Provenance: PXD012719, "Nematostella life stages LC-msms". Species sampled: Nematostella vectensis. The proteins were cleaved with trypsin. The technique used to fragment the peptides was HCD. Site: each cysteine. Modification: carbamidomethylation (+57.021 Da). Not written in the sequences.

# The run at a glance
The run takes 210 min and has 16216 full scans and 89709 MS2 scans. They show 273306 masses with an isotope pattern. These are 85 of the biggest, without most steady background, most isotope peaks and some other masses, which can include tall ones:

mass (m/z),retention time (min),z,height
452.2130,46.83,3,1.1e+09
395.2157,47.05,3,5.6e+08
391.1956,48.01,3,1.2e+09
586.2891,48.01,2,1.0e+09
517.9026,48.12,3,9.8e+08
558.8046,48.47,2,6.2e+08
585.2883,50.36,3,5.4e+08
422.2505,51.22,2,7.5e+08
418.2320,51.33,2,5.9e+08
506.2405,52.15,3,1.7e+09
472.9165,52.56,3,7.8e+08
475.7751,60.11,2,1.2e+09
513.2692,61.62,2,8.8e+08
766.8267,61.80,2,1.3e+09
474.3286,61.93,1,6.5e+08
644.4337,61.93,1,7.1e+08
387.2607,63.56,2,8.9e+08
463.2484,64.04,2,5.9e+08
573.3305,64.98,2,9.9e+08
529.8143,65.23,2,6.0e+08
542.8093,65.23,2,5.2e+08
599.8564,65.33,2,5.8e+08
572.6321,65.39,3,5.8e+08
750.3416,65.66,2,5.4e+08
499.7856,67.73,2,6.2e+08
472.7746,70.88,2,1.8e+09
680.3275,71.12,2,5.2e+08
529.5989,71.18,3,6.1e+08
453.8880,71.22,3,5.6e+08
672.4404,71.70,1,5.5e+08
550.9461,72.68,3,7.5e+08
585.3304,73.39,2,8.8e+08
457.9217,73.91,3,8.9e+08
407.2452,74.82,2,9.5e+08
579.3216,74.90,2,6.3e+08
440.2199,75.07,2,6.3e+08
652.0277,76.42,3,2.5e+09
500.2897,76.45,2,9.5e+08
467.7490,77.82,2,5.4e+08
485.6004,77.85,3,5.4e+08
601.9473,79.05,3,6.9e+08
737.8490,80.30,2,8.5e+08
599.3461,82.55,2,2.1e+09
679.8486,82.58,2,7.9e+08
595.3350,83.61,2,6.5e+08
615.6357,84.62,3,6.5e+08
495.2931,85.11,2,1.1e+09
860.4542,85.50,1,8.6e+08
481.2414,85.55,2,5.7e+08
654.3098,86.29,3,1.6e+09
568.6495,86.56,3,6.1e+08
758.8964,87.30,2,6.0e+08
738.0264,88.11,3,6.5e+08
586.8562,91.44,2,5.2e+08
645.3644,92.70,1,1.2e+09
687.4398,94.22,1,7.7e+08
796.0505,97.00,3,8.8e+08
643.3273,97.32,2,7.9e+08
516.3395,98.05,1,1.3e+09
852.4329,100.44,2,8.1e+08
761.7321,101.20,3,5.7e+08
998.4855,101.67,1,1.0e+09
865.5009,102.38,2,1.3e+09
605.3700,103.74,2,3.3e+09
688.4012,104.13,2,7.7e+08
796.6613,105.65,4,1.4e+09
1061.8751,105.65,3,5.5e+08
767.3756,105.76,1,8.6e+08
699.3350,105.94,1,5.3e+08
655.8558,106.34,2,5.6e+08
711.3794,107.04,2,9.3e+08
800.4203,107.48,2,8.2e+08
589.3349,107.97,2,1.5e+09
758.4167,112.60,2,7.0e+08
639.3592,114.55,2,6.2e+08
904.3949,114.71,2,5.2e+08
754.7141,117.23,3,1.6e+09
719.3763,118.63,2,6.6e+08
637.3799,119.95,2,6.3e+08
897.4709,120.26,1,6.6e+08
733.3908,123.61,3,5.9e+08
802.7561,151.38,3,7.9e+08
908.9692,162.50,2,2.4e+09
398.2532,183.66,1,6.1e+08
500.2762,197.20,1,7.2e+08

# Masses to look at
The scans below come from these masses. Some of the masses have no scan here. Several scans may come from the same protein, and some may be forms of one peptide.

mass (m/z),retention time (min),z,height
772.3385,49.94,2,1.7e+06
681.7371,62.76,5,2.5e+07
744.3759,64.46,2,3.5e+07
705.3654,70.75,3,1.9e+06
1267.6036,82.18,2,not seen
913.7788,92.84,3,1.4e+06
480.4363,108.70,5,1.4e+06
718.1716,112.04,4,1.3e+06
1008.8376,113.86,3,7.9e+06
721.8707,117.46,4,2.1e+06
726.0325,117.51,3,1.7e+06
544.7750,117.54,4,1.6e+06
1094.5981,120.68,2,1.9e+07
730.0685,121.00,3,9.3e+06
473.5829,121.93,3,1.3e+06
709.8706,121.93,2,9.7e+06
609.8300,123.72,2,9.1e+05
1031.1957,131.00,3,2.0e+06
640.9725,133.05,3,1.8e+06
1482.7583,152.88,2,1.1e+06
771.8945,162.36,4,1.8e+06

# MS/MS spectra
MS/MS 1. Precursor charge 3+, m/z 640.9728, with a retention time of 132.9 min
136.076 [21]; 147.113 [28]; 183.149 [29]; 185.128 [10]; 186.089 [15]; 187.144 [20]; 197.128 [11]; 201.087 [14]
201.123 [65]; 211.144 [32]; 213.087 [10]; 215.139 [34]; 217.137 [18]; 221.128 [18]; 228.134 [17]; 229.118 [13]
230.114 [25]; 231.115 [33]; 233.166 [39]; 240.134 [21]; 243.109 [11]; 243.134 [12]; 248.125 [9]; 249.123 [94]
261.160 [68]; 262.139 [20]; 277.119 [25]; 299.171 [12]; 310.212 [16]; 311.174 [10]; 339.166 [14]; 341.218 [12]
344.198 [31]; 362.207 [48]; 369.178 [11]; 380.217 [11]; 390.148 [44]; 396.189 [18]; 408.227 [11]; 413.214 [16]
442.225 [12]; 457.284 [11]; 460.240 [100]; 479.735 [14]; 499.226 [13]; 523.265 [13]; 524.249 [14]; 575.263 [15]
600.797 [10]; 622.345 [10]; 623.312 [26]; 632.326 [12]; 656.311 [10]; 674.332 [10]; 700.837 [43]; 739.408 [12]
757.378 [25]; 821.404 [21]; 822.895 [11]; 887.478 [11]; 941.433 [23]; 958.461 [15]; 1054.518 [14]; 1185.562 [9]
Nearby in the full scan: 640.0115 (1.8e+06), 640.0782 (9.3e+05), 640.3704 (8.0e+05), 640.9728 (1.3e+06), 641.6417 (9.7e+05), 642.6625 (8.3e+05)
Assignments: 147.113 (y1), 262.139 (y2), 460.240 (y4), 575.263 (y5), 674.332 (y6), 821.404 (y7), 958.461 (y8), 479.735 (y8++), 600.797 (y10++), 700.837 (y12++), 757.378 (y13++), 822.895 (y14++), 277.119 (b2), 442.225 (y4-H2O), 941.433 (y8-NH3), 656.311 (y11-H2O++), 390.148 (b3-H2O), 249.123 (a2), 499.226 (internal-HFVD)
Best candidate: EFMLAEIEHFVDPTDK
Certainty: 0.99
From: Glycine--tRNA ligase (NEMVEDRAFT_v1g162025, A7RRU7)

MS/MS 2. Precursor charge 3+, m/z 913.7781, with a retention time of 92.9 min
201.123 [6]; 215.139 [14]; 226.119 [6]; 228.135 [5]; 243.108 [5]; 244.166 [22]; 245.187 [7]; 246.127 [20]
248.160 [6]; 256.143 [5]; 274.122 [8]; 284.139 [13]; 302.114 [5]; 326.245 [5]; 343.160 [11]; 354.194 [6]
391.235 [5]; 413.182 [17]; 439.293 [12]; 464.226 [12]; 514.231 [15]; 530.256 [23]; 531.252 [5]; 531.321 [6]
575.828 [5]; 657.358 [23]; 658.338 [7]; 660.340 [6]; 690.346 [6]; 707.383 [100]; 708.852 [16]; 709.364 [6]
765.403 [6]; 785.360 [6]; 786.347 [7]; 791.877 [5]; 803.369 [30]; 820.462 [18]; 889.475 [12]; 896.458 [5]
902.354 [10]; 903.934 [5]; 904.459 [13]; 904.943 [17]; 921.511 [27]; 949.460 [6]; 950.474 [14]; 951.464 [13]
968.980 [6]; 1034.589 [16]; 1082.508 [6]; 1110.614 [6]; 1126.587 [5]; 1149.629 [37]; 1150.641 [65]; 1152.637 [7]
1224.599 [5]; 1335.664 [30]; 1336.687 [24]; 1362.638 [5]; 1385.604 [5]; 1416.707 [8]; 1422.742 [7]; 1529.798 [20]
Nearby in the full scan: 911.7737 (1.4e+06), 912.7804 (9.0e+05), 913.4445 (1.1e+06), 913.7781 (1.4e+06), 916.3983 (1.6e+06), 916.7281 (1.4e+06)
Assignments: 244.166 (y2), 707.383 (y6), 354.194 (y6++), 820.462 (y7), 921.511 (y8), 1034.589 (y9), 1149.629 (y10), 1422.742 (y12), 274.122 (b2), 531.252 (b4), 803.369 (b7), 690.346 (y6-NH3), 1224.599 (y21-NH3++), 514.231 (b4-NH3), 785.360 (b7-H2O), 786.347 (b7-NH3), 1385.604 (b12-H2O), 246.127 (a2), 413.182 (internal-PWE), 464.226 (internal-PQTH), 1150.641 (y10 iso1)
Best candidate: CIKENSAPWETSWDLTLPQTHPK as its M+1 isotope
Certainty: 0.90
From: Phosphoglucomutase-2 (NEMVEDRAFT_v1g163252, A7RVP4)

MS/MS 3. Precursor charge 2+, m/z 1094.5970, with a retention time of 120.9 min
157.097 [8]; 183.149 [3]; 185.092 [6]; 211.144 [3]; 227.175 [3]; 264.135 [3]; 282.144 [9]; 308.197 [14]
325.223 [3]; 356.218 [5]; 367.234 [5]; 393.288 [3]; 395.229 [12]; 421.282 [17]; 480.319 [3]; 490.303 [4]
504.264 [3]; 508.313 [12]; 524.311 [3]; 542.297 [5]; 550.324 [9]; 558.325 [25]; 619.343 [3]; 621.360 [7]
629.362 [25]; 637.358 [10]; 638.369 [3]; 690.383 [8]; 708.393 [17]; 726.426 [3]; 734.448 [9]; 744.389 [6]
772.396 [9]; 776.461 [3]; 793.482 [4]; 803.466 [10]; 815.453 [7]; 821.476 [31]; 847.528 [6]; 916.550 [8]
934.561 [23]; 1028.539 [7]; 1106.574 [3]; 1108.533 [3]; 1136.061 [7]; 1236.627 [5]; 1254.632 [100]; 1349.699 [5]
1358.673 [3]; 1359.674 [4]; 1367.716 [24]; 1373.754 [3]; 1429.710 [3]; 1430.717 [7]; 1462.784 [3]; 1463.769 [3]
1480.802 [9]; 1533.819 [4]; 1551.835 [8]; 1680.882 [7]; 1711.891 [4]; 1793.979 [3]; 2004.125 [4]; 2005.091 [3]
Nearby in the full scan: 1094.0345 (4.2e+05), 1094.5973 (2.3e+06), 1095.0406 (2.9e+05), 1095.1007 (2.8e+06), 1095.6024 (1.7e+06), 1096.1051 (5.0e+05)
Assignments: 504.264 (y4), 815.453 (y7), 1106.574 (y9), 1349.699 (y11), 1462.784 (y12), 1533.819 (y13), 227.175 (b2), 356.218 (b3), 542.297 (b4), 726.426 (b6), 1373.754 (b11)
Best candidate: ILEWLALDKYQPTIDEIK
Certainty: 0.90
From: Phosphoglucomutase-2 (NEMVEDRAFT_v1g163252, A7RVP4)

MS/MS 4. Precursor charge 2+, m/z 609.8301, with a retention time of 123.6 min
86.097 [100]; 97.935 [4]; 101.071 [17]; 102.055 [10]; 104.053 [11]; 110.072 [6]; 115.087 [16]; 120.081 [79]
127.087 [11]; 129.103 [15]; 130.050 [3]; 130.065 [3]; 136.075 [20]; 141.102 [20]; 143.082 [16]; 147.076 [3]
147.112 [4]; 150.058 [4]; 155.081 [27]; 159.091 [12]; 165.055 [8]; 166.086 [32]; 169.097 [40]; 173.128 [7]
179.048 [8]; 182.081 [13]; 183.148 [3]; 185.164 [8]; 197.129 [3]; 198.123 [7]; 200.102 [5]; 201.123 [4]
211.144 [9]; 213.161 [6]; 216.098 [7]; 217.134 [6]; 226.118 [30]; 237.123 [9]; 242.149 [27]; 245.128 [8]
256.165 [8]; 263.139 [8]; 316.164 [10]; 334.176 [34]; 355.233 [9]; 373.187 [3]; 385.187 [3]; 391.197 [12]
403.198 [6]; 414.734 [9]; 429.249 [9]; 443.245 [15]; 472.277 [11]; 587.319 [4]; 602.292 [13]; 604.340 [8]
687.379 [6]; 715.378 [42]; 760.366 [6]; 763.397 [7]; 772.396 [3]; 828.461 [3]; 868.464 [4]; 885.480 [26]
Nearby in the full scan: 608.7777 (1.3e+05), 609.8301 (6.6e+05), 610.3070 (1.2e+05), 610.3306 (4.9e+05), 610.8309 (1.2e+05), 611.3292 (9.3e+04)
Assignments: 166.086 (y1), 237.123 (y2), 334.176 (y3), 391.197 (y4), 211.144 (b2), 429.249 (b4), 587.319 (b6), 715.378 (b7), 828.461 (b8), 885.480 (b9), 316.164 (y3-H2O), 373.187 (y4-H2O), 772.396 (y8-H2O), 868.464 (b9-NH3), 183.148 (a2), 687.379 (a7), 127.087 (internal-GP-CO), 141.102 (internal-PA-CO), 155.081 (internal-GP), 169.097 (internal-PA), 200.102 (internal-AQ), 217.134 (internal-PF-CO), 226.118 (internal-GPA), 242.149 (internal-QI), 245.128 (internal-PF), 403.198 (internal-PFAS), 602.292 (internal-PFASAQ), 86.097 (immonium L/I), 101.071 (immonium Q), 120.081 (immonium F)
Best candidate: LPFASAQIGPAF
Certainty: 0.99
From: Glycine--tRNA ligase (NEMVEDRAFT_v1g162025, A7RRU7)

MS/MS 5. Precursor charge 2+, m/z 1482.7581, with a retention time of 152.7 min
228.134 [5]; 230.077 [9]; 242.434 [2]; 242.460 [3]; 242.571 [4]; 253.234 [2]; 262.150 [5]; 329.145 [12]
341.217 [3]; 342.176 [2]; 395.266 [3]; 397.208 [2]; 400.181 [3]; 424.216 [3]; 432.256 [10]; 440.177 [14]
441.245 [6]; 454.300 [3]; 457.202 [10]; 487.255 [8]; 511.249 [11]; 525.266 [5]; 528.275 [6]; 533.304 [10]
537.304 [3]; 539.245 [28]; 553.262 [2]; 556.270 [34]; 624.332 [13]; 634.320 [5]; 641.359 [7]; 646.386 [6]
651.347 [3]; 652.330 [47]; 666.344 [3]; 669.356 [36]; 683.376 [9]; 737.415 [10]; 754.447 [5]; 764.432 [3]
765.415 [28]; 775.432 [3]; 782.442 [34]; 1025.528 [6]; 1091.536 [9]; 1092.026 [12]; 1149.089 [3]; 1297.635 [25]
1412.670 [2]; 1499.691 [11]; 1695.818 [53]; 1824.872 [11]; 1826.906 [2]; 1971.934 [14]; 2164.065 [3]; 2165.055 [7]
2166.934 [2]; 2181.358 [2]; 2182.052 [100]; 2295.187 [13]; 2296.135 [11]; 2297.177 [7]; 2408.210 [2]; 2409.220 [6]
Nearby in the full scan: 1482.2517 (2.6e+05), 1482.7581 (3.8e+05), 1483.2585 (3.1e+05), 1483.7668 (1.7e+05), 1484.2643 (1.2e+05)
Assignments: 262.150 (y2), 432.256 (y4), 533.304 (y5), 646.386 (y6), 775.432 (y7), 1025.528 (y9), 1297.635 (y12), 1412.670 (y13), 1499.691 (y14), 1695.818 (y16), 1824.872 (y17), 1971.934 (y18), 2182.052 (y20), 1091.536 (y20++), 2295.187 (y21), 2408.210 (y22), 230.077 (b2), 329.145 (b3), 400.181 (b4), 457.202 (b5), 556.270 (b6), 669.356 (b7), 782.442 (b8), 2164.065 (y20-H2O), 2165.055 (y20-NH3), 440.177 (b5-NH3), 539.245 (b6-NH3), 651.347 (b7-H2O), 652.330 (b7-NH3), 764.432 (b8-H2O), 765.415 (b8-NH3), 528.275 (a6), 641.359 (a7), 754.447 (a8), 228.134 (internal-VAG), 341.217 (internal-AGVL), 342.176 (internal-NVAG), 487.255 (internal-PIFE), 683.376 (internal-PIFEPV), 2409.220 (y22 iso1)
Best candidate: DNVAGVLLPIFEPVSDGTNSYELTGLSR as its M+1 isotope
Certainty: 0.98
From: V-type proton ATPase subunit D (NEMVEDRAFT_v1g104847, A7S4Z2)

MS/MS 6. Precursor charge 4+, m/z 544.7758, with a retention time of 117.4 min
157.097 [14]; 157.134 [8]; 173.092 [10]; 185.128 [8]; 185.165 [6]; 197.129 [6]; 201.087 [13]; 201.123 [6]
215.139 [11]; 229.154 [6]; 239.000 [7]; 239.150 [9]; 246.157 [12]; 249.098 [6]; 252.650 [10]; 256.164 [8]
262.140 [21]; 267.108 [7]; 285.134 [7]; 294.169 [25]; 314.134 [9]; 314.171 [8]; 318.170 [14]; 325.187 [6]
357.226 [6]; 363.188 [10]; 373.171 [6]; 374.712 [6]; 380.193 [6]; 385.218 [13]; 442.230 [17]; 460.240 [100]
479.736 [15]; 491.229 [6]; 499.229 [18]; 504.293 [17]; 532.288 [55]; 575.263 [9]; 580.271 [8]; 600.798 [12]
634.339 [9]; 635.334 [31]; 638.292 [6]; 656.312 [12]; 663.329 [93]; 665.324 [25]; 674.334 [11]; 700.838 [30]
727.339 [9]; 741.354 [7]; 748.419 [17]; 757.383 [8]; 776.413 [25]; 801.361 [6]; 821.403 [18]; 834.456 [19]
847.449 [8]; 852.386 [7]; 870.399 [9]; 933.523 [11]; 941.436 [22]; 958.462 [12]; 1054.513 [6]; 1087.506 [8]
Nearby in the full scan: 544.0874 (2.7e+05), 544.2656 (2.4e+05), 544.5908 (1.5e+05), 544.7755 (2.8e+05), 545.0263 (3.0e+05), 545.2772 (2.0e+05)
Against scan 1, the neutral mass is about 255.18 Da heavier. Recurring here: scan 1's y5, y6, y7, y8, y8++, y10++, y12++ and y13++. Moved by the same mass: scan 1's b2 to 532.288 (b4 here).
Assignments: 262.140 (y2), 363.188 (y3), 460.240 (y4), 575.263 (y5), 674.334 (y6), 821.403 (y7), 958.462 (y8), 479.736 (y8++), 1087.506 (y9), 600.798 (y10++), 665.324 (y11++), 700.838 (y12++), 757.383 (y13++), 385.218 (b3), 532.288 (b4), 663.329 (b5), 776.413 (b6), 847.449 (b7), 173.092 (y3-H2O++), 442.230 (y4-H2O), 941.436 (y8-NH3), 239.150 (b2-NH3), 380.193 (b6-NH3++), 357.226 (a3), 504.293 (a4), 635.334 (a5), 748.419 (a6), 157.134 (internal-LA-CO), 185.128 (internal-LA), 201.087 (internal-AE), 249.098 (internal-EH-H2O), 267.108 (internal-EH), 285.134 (internal-HF), 314.134 (internal-DPT), 314.171 (internal-LAE), 499.229 (internal-HFVD)
Best candidate: VREFMLAEIEHFVDPTDK
Certainty: 0.99
From: Glycine--tRNA ligase (NEMVEDRAFT_v1g162025, A7RRU7)

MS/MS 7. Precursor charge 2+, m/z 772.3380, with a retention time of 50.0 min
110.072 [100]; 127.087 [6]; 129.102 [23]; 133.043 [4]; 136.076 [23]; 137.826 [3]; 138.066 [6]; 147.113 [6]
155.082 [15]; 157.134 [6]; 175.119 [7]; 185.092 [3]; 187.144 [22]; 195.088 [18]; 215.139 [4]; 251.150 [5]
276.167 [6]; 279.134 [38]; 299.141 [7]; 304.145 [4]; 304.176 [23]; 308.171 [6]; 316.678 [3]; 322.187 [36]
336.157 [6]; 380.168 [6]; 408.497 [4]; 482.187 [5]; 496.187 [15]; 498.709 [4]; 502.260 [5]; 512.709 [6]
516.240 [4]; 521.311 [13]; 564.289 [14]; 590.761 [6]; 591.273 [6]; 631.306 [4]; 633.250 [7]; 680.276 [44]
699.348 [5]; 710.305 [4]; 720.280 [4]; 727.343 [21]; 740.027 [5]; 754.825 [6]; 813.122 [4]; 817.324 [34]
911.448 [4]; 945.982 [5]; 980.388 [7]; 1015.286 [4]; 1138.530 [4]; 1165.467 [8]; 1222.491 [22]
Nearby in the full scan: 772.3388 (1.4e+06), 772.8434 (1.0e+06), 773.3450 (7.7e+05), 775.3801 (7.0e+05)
Assignments: 279.134 (y2), 336.157 (y3), 496.187 (y4), 633.250 (y5), 720.280 (y6), 817.324 (y7), 980.388 (y8), 1165.467 (y10), 1222.491 (y11), 680.276 (y12++), 322.187 (b3), 564.289 (b6), 727.343 (b7), 911.448 (b9), 304.176 (b3-H2O), 516.240 (b10-NH3++), 157.134 (a2), 127.087 (internal-GP-CO), 155.082 (internal-GP), 185.092 (internal-PS), 195.088 (internal-HG), 251.150 (internal-LH), 308.171 (internal-LHG), 380.168 (internal-HGGQ), 110.072 (immonium H), 133.043 (immonium C(cam)), 136.076 (immonium Y)
Best candidate: ALHGGQYPSHCGPY
Certainty: 0.99
From: Phosphoglucomutase-2 (NEMVEDRAFT_v1g163252, A7RVP4)

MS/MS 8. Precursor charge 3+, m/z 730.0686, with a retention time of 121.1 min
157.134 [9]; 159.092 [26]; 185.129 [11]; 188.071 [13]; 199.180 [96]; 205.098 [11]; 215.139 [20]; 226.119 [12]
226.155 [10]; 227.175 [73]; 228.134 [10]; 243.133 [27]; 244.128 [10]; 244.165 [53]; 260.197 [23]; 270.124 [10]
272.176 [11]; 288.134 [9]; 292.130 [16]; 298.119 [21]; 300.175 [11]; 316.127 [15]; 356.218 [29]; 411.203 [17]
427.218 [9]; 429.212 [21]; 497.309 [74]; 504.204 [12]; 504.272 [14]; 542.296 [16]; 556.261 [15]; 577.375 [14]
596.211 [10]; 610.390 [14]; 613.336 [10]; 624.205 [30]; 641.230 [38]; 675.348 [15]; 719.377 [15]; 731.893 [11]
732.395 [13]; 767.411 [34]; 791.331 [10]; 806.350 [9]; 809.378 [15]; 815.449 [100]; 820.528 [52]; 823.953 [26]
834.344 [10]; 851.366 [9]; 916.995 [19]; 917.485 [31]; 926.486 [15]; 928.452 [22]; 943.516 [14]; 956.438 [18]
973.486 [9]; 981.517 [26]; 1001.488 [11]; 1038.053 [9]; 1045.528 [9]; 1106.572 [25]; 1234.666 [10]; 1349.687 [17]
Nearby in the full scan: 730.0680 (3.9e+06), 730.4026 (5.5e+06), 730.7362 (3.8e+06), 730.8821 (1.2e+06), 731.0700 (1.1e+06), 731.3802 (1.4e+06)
Same neutral mass as scan 3, in a different charge state and at about the same time. Shared peaks include scan 3's b2, b3, b4, y4, y7, y9 and y11.
Assignments: 260.197 (y2), 504.272 (y4), 815.449 (y7), 943.516 (y8), 1106.572 (y9), 1234.666 (y10), 1349.687 (y11), 675.348 (y11++), 731.893 (y12++), 767.411 (y13++), 823.953 (y14++), 916.995 (y15++), 981.517 (y16++), 1038.053 (y17++), 227.175 (b2), 356.218 (b3), 542.296 (b4), 300.175 (y5-H2O++), 926.486 (y8-NH3), 199.180 (a2), 157.134 (internal-LA-CO), 185.129 (internal-LA), 215.139 (internal-TI), 226.119 (internal-QP), 243.133 (internal-LE), 244.128 (internal-DK), 288.134 (internal-EW-CO), 292.130 (internal-YQ), 298.119 (internal-EW-H2O), 316.127 (internal-EW), 411.203 (internal-LEW-H2O), 427.218 (internal-PTID), 429.212 (internal-LEW), 556.261 (internal-PTIDE), 159.092 (immonium W), 732.395 (y12++ iso1)
Best candidate: ILEWLALDKYQPTIDEIK
Certainty: 0.99
From: Phosphoglucomutase-2 (NEMVEDRAFT_v1g163252, A7RVP4)

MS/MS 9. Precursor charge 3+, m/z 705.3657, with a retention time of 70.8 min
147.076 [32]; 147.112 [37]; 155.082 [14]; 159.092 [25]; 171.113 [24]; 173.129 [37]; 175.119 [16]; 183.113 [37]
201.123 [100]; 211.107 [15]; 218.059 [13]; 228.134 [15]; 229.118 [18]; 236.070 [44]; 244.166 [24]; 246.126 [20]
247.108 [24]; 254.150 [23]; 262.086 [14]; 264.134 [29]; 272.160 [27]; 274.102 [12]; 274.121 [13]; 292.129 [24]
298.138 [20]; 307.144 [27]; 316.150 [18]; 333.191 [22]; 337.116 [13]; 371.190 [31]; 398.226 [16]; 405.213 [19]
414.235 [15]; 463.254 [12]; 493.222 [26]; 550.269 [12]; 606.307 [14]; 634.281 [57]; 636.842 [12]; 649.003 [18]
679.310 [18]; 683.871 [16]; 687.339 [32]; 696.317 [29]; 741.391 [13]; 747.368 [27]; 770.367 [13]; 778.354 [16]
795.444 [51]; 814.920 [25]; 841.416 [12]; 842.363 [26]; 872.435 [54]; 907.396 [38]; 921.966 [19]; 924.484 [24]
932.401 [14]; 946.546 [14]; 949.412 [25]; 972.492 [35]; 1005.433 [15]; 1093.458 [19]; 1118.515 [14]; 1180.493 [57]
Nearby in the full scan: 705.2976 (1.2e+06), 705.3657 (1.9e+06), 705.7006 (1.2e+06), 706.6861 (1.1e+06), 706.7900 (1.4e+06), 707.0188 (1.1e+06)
Assignments: 175.119 (y1), 795.444 (y7), 398.226 (y7++), 924.484 (y8), 683.871 (y12++), 741.391 (y13++), 814.920 (y14++), 872.435 (y15++), 921.966 (y16++), 972.492 (y17++), 171.113 (b2), 272.160 (b3), 254.150 (b3-H2O), 244.166 (a3), 298.138 (internal-TVD-H2O), 316.150 (internal-TVD)
Best candidate: GITVDFDTVNKEPHTATLR
Certainty: 0.99
From: Glycine--tRNA ligase (NEMVEDRAFT_v1g162025, A7RRU7)

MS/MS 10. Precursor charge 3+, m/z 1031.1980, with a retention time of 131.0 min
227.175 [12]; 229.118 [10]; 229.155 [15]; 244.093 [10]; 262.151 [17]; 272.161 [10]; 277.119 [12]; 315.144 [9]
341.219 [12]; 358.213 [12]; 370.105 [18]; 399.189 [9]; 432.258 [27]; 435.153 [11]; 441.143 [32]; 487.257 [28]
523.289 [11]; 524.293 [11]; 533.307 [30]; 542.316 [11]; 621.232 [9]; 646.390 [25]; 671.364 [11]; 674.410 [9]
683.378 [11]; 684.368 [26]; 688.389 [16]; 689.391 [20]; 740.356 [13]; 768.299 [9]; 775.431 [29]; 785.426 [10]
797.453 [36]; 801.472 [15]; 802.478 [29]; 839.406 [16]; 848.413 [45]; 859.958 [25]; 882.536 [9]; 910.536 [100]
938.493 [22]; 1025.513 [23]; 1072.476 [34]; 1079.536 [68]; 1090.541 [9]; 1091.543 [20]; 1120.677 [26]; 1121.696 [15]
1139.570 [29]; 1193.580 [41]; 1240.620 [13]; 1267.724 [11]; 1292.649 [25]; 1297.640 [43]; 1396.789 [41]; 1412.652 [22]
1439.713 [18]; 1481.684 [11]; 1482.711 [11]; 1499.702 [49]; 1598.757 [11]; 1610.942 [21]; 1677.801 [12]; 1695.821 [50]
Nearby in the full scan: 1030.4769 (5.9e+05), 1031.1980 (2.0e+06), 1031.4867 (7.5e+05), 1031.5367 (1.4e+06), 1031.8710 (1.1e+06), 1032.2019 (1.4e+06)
Assignments: 262.151 (y2), 432.258 (y4), 533.307 (y5), 646.390 (y6), 775.431 (y7), 938.493 (y8), 1139.570 (y10), 1240.620 (y11), 1297.640 (y12), 1412.652 (y13), 1499.702 (y14), 1598.757 (y15), 1695.821 (y16), 848.413 (y16++), 1091.543 (y20++), 684.368 (b7), 797.453 (b8), 910.536 (b9), 1120.677 (b11), 1396.789 (b13), 358.213 (y3-NH3), 1481.684 (y14-H2O), 1677.801 (y16-H2O), 839.406 (y16-H2O++), 882.536 (a9), 227.175 (internal-LL), 272.161 (internal-LTG), 277.119 (internal-FE), 341.219 (internal-AGVL), 399.189 (internal-PVSD), 487.257 (internal-PIFE), 683.378 (internal-PIFEPV)
Best candidate: KDNVAGVLLPIFEPVSDGTNSYELTGLSR
Certainty: 0.90
From: V-type proton ATPase subunit D (NEMVEDRAFT_v1g104847, A7S4Z2)

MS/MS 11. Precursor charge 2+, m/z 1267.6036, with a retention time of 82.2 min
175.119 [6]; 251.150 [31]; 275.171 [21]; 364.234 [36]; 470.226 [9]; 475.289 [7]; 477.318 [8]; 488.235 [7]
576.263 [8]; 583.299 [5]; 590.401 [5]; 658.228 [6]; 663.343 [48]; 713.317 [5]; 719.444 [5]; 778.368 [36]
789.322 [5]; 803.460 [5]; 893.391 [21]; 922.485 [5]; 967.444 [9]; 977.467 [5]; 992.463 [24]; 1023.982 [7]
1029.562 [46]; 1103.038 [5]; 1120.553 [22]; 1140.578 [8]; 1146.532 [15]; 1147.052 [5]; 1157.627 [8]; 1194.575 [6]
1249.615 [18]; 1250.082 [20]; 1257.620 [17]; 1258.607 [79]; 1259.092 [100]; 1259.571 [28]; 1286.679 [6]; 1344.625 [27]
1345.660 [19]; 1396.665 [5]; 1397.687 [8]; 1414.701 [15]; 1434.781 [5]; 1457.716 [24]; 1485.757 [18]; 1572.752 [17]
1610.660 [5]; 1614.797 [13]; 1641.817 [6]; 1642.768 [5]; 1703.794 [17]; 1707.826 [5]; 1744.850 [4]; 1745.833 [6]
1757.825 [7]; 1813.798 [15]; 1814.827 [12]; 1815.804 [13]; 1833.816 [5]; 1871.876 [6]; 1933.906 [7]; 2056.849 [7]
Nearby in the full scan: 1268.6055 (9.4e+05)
Assignments: 175.119 (y1), 663.343 (y7), 778.368 (y8), 893.391 (y9), 992.463 (y10), 1120.553 (y11), 1257.620 (y12), 1344.625 (y13), 1457.716 (y14), 1572.752 (y15), 1703.794 (y16), 1933.906 (y18), 967.444 (y18++), 1023.982 (y19++), 1103.038 (y21++), 1146.532 (y22++), 488.235 (b5), 1641.817 (b15), 1871.876 (b17), 1814.827 (y17-H2O), 1815.804 (y17-NH3), 1194.575 (y23-NH3++), 470.226 (b5-H2O), 583.299 (b6-H2O), 1259.571 (b12-H2O), 1396.665 (b13-H2O), 1258.607 (precursor-H2O++), 1259.092 (precursor-NH3++)
Best candidate: ELSSALTEMDISHKVDDSSGSIGR
Certainty: 0.99
From: Glycine--tRNA ligase (NEMVEDRAFT_v1g162025, A7RRU7)

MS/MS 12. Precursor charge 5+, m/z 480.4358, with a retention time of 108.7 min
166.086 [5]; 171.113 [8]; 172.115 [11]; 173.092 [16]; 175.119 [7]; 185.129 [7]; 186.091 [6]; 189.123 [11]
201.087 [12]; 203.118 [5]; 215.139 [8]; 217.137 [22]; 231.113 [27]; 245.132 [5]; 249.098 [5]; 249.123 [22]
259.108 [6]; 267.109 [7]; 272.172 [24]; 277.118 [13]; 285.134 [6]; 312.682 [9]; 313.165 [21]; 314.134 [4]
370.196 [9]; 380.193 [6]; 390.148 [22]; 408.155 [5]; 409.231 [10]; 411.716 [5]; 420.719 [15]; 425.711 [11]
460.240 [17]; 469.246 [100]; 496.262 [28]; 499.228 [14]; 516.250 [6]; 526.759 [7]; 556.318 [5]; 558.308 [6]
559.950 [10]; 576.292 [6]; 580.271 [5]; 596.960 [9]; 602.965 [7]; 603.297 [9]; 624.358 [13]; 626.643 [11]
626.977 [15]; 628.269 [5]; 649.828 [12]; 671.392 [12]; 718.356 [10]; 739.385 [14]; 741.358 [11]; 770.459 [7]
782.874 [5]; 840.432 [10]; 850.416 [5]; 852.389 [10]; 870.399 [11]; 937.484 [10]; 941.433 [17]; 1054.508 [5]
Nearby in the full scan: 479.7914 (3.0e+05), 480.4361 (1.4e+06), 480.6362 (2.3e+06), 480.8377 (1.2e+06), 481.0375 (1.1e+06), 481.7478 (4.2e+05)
Relative to scan 1, the neutral mass is about 477.25 Da heavier. Shared peaks include scan 1's b2. Shifted by that mass, divided by the ion's charge: that scan's y1 to 624.358 (y5 here), y2 to 739.385 (y6 here), y4 to 937.484 (y8 here), y8++ to 718.356 (y12++ here).
Assignments: 175.119 (y1), 272.172 (y2), 409.231 (y3), 496.262 (y4), 624.358 (y5), 312.682 (y5++), 739.385 (y6), 370.196 (y6++), 840.432 (y7), 420.719 (y7++), 937.484 (y8), 469.246 (y8++), 313.165 (y8+++), 526.759 (y9++), 576.292 (y10++), 649.828 (y11++), 718.356 (y12++), 782.874 (y13++), 559.950 (y14+++), 602.965 (y15+++), 626.643 (y16+++), 277.118 (b2), 408.155 (b3), 411.716 (y7-H2O++), 460.240 (y8-H2O++), 259.108 (b2-H2O), 390.148 (b3-H2O), 249.123 (a2), 173.092 (internal-AE-CO), 185.129 (internal-LA), 201.087 (internal-AE), 217.137 (internal-ML-CO), 245.132 (internal-ML), 249.098 (internal-EH-H2O), 267.109 (internal-EH), 285.134 (internal-HF), 314.134 (internal-DPT), 380.193 (internal-IEH), 499.228 (internal-HFVD), 603.297 (y15+++ iso1), 626.977 (y16+++ iso1)
Best candidate: EFMLAEIEHFVDPTDKSHPR
Certainty: 0.99
From: Glycine--tRNA ligase (NEMVEDRAFT_v1g162025, A7RRU7)

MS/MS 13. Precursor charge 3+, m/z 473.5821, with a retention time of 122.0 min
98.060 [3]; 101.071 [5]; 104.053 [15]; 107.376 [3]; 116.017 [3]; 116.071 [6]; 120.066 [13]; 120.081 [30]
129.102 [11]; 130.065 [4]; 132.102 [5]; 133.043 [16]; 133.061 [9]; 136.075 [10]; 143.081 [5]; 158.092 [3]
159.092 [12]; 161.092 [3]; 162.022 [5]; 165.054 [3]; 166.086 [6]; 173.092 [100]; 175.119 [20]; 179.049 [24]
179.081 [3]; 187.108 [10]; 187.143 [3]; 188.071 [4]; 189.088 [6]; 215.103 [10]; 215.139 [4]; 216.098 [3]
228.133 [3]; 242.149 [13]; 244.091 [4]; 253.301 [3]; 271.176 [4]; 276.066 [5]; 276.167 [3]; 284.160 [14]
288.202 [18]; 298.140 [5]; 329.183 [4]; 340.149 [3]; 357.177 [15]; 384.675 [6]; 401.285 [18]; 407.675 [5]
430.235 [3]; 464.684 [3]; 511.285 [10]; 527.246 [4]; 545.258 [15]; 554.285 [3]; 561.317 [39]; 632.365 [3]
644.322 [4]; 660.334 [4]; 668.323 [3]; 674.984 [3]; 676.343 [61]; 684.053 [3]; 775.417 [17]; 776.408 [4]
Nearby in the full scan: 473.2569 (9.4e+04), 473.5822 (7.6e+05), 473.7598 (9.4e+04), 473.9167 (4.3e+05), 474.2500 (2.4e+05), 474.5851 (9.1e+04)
Assignments: 175.119 (y1), 288.202 (y2), 401.285 (y3), 561.317 (y4), 676.343 (y5), 775.417 (y6), 189.088 (b2), 430.235 (b4), 545.258 (b5), 644.322 (b6), 158.092 (y1-NH3), 271.176 (y2-NH3), 284.160 (b3-H2O), 527.246 (b5-H2O), 161.092 (a2), 357.177 (internal-LQD), 101.071 (immonium Q), 133.043 (immonium C(cam))
Best candidate: STLQDVVDCIIR
Certainty: 0.99
From: Phosphoglucomutase-2 (NEMVEDRAFT_v1g163252, A7RVP4)

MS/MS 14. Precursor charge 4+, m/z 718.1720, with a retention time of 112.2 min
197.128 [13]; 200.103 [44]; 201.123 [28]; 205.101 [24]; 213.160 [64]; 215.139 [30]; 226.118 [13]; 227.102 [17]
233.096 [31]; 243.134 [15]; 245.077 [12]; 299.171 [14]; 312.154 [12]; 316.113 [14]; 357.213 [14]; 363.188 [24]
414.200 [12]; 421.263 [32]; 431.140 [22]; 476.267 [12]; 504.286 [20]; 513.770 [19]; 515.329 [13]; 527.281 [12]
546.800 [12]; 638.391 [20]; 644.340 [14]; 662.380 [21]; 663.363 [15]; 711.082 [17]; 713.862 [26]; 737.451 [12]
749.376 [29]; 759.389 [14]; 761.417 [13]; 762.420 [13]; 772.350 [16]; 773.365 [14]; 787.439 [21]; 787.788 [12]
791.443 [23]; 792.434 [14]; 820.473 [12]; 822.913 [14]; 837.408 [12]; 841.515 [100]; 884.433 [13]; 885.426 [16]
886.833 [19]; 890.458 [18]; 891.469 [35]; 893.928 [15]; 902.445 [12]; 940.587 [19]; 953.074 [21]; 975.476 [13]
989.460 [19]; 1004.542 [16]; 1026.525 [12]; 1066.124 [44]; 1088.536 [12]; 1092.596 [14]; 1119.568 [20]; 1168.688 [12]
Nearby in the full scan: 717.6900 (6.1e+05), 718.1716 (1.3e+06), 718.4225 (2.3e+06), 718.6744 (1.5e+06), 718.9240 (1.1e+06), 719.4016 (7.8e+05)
Assignments: 841.515 (y8), 421.263 (y8++), 940.587 (y9), 1168.688 (y11), 953.074 (y18++), 1066.124 (y20++), 711.082 (y20+++), 213.160 (b2), 299.171 (internal-VAQ), 312.154 (internal-VPD), 414.200 (internal-AQVD), 638.391 (internal-PVKVDV)
Best candidate: LVAQVDLPEPVKVDVVEVVPDKAILGK
Certainty: 0.60
From: Glycine--tRNA ligase (NEMVEDRAFT_v1g162025, A7RRU7), if the peptide is right

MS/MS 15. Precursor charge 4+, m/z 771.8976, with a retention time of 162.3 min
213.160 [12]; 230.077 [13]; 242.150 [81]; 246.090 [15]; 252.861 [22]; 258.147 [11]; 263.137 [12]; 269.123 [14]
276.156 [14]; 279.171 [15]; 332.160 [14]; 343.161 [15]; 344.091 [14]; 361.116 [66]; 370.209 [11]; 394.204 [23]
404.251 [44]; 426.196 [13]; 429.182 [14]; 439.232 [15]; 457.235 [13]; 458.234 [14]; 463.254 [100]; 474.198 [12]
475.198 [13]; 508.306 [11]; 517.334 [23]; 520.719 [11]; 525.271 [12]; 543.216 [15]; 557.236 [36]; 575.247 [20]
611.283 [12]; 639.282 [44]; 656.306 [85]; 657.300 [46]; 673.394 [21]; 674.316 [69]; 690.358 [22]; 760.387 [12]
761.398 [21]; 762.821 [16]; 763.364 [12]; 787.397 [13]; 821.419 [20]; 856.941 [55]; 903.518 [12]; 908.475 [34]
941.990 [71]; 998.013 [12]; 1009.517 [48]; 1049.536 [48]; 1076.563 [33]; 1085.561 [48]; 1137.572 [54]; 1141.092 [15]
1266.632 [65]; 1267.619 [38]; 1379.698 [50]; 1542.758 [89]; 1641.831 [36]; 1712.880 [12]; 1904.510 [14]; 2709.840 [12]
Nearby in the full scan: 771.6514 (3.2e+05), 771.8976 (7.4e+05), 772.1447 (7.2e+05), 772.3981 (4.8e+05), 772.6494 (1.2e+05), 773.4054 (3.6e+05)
Assignments: 276.156 (y2), 404.251 (y3), 517.334 (y4), 761.398 (y6), 908.475 (y7), 1009.517 (y8), 1137.572 (y9), 1266.632 (y10), 1379.698 (y11), 690.358 (y11++), 1542.758 (y12), 1641.831 (y13), 821.419 (y13++), 1712.880 (y14), 856.941 (y14++), 941.990 (y16++), 1049.536 (y18++), 246.090 (b2), 361.116 (b3), 474.198 (b4), 575.247 (b5), 674.316 (b6), 787.397 (b7), 258.147 (y2-H2O), 763.364 (y12-NH3++), 344.091 (b3-NH3), 557.236 (b5-H2O), 656.306 (b6-H2O), 213.160 (internal-VI), 230.077 (internal-ND), 242.150 (internal-IQ), 263.137 (internal-VY), 343.161 (internal-NDL), 370.209 (internal-QGLA)
Best candidate: MNDLTVIQASQGLAVYLEQTFEDIKEK as its M+1 isotope
Certainty: 0.99
From: Phosphoglucomutase-2 (NEMVEDRAFT_v1g163252, A7RVP4)

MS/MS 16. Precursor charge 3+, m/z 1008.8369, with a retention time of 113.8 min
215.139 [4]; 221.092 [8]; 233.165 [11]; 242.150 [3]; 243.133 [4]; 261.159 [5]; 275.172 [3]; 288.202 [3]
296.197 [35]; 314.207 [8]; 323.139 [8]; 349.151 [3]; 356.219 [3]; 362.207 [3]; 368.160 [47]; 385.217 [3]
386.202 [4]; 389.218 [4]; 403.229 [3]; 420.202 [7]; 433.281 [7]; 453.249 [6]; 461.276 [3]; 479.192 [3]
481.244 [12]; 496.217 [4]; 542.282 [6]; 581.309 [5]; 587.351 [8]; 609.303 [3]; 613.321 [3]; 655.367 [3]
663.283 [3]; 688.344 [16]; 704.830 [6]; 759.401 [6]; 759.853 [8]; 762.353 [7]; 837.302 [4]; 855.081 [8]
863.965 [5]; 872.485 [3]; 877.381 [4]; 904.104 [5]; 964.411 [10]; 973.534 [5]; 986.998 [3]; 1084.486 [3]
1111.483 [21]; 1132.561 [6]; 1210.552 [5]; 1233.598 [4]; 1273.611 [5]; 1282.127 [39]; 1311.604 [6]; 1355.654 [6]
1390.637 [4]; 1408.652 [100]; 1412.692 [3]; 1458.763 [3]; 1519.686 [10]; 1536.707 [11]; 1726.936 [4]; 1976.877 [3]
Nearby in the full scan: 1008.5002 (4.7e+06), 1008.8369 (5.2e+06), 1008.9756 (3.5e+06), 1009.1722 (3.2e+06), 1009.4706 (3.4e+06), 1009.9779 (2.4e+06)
Assignments: 275.172 (y2), 403.229 (y3), 587.351 (y5), 759.401 (y7), 872.485 (y8), 973.534 (y9), 1726.936 (y16), 863.965 (y16++), 986.998 (y18++), 1132.561 (y20++), 1233.598 (y22++), 1282.127 (y23++), 1355.654 (y24++), 904.104 (y24+++), 314.207 (b3), 461.276 (b4), 385.217 (y3-H2O), 386.202 (y3-NH3), 1273.611 (y23-NH3++), 296.197 (b3-H2O), 1210.552 (b22-NH3++), 433.281 (a4), 362.207 (internal-TLF)
Best candidate: VTLFPSDYQMDGRPAMQITLGDAIQQK as its M+1 isotope
Certainty: 0.90
From: Glycine--tRNA ligase (NEMVEDRAFT_v1g162025, A7RRU7)

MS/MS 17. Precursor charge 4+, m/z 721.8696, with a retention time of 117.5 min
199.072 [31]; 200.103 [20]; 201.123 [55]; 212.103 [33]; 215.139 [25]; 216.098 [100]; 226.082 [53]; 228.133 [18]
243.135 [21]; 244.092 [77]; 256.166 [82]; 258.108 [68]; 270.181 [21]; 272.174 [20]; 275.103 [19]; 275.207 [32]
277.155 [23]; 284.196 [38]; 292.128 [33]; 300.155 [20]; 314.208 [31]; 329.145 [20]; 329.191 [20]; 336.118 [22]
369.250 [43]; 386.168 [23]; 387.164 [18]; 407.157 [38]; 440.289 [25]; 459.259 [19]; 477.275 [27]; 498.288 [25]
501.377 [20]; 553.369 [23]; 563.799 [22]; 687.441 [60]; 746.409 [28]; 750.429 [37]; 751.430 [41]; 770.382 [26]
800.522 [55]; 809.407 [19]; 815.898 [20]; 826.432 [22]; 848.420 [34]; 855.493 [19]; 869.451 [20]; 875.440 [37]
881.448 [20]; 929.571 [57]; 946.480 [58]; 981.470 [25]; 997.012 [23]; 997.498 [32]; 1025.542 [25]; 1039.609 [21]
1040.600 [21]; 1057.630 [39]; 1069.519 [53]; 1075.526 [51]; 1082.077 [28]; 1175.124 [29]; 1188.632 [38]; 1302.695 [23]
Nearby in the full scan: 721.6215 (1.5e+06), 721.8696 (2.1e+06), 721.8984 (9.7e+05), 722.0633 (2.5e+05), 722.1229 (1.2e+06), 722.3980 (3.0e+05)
Assignments: 275.207 (y2), 501.377 (y4), 687.441 (y6), 800.522 (y7), 929.571 (y8), 1057.630 (y9), 1302.695 (y11), 1025.542 (y17++), 1082.077 (y18++), 1175.124 (y20++), 826.432 (y21+++), 244.092 (b2), 407.157 (b3), 1039.609 (y9-H2O), 1040.600 (y9-NH3), 226.082 (b2-H2O), 216.098 (a2), 300.155 (internal-ELG)
Best candidate: NEYQSVLNKIDNYNMQELGELIKK as its M+1 isotope
Certainty: 0.98
From: Glycine--tRNA ligase (NEMVEDRAFT_v1g162025, A7RRU7)

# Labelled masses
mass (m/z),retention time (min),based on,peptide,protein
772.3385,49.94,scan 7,ALHGGQYPSHCGPY,Phosphoglucomutase-2 (A7RVP4)
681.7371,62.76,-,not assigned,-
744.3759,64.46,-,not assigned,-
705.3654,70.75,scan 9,GITVDFDTVNKEPHTATLR,Glycine--tRNA ligase (A7RRU7)
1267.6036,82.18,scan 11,ELSSALTEMDISHKVDDSSGSIGR,Glycine--tRNA ligase (A7RRU7)
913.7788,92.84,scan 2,CIKENSAPWETSWDLTLPQTHPK as its M+1 isotope,Phosphoglucomutase-2 (A7RVP4)
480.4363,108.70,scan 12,EFMLAEIEHFVDPTDKSHPR,Glycine--tRNA ligase (A7RRU7)
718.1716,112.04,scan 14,LVAQVDLPEPVKVDVVEVVPDKAILGK (uncertain),"Glycine--tRNA ligase (A7RRU7), if the peptide is right"
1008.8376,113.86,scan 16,VTLFPSDYQMDGRPAMQITLGDAIQQK as its M+1 isotope,Glycine--tRNA ligase (A7RRU7)
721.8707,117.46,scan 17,NEYQSVLNKIDNYNMQELGELIKK as its M+1 isotope,Glycine--tRNA ligase (A7RRU7)
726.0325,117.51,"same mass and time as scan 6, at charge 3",VREFMLAEIEHFVDPTDK,Glycine--tRNA ligase (A7RRU7)
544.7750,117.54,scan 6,VREFMLAEIEHFVDPTDK,Glycine--tRNA ligase (A7RRU7)
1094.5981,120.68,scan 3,ILEWLALDKYQPTIDEIK,Phosphoglucomutase-2 (A7RVP4)
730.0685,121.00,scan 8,ILEWLALDKYQPTIDEIK,Phosphoglucomutase-2 (A7RVP4)
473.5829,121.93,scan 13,STLQDVVDCIIR,Phosphoglucomutase-2 (A7RVP4)
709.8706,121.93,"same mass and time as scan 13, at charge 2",STLQDVVDCIIR,Phosphoglucomutase-2 (A7RVP4)
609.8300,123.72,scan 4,LPFASAQIGPAF,Glycine--tRNA ligase (A7RRU7)
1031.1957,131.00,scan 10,KDNVAGVLLPIFEPVSDGTNSYELTGLSR,V-type proton ATPase subunit D (A7S4Z2)
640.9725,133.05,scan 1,EFMLAEIEHFVDPTDK,Glycine--tRNA ligase (A7RRU7)
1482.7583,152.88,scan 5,DNVAGVLLPIFEPVSDGTNSYELTGLSR as its M+1 isotope,V-type proton ATPase subunit D (A7S4Z2)
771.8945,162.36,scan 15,MNDLTVIQASQGLAVYLEQTFEDIKEK as its M+1 isotope,Phosphoglucomutase-2 (A7RVP4)

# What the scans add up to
- Scans 1, 4, 6, 9, 11, 12, 16 and 17: 8 peptides of Glycine--tRNA ligase (NEMVEDRAFT_v1g162025, A7RRU7). These scans cover residues 183-206, 265-276, 289-310, 319-345, 580-603 and 616-634 of its 681 residues. Scan 14 may belong here too.
- Scans 2, 3, 7, 8, 13 and 15: 5 peptides of Phosphoglucomutase-2 (NEMVEDRAFT_v1g163252, A7RVP4). These scans cover residues 21-38, 75-101, 191-213, 495-508 and 582-593 of its 612 residues.
- Scans 5 and 10: 2 peptides of V-type proton ATPase subunit D (NEMVEDRAFT_v1g104847, A7S4Z2). These scans cover residues 97-125 of its 217 residues.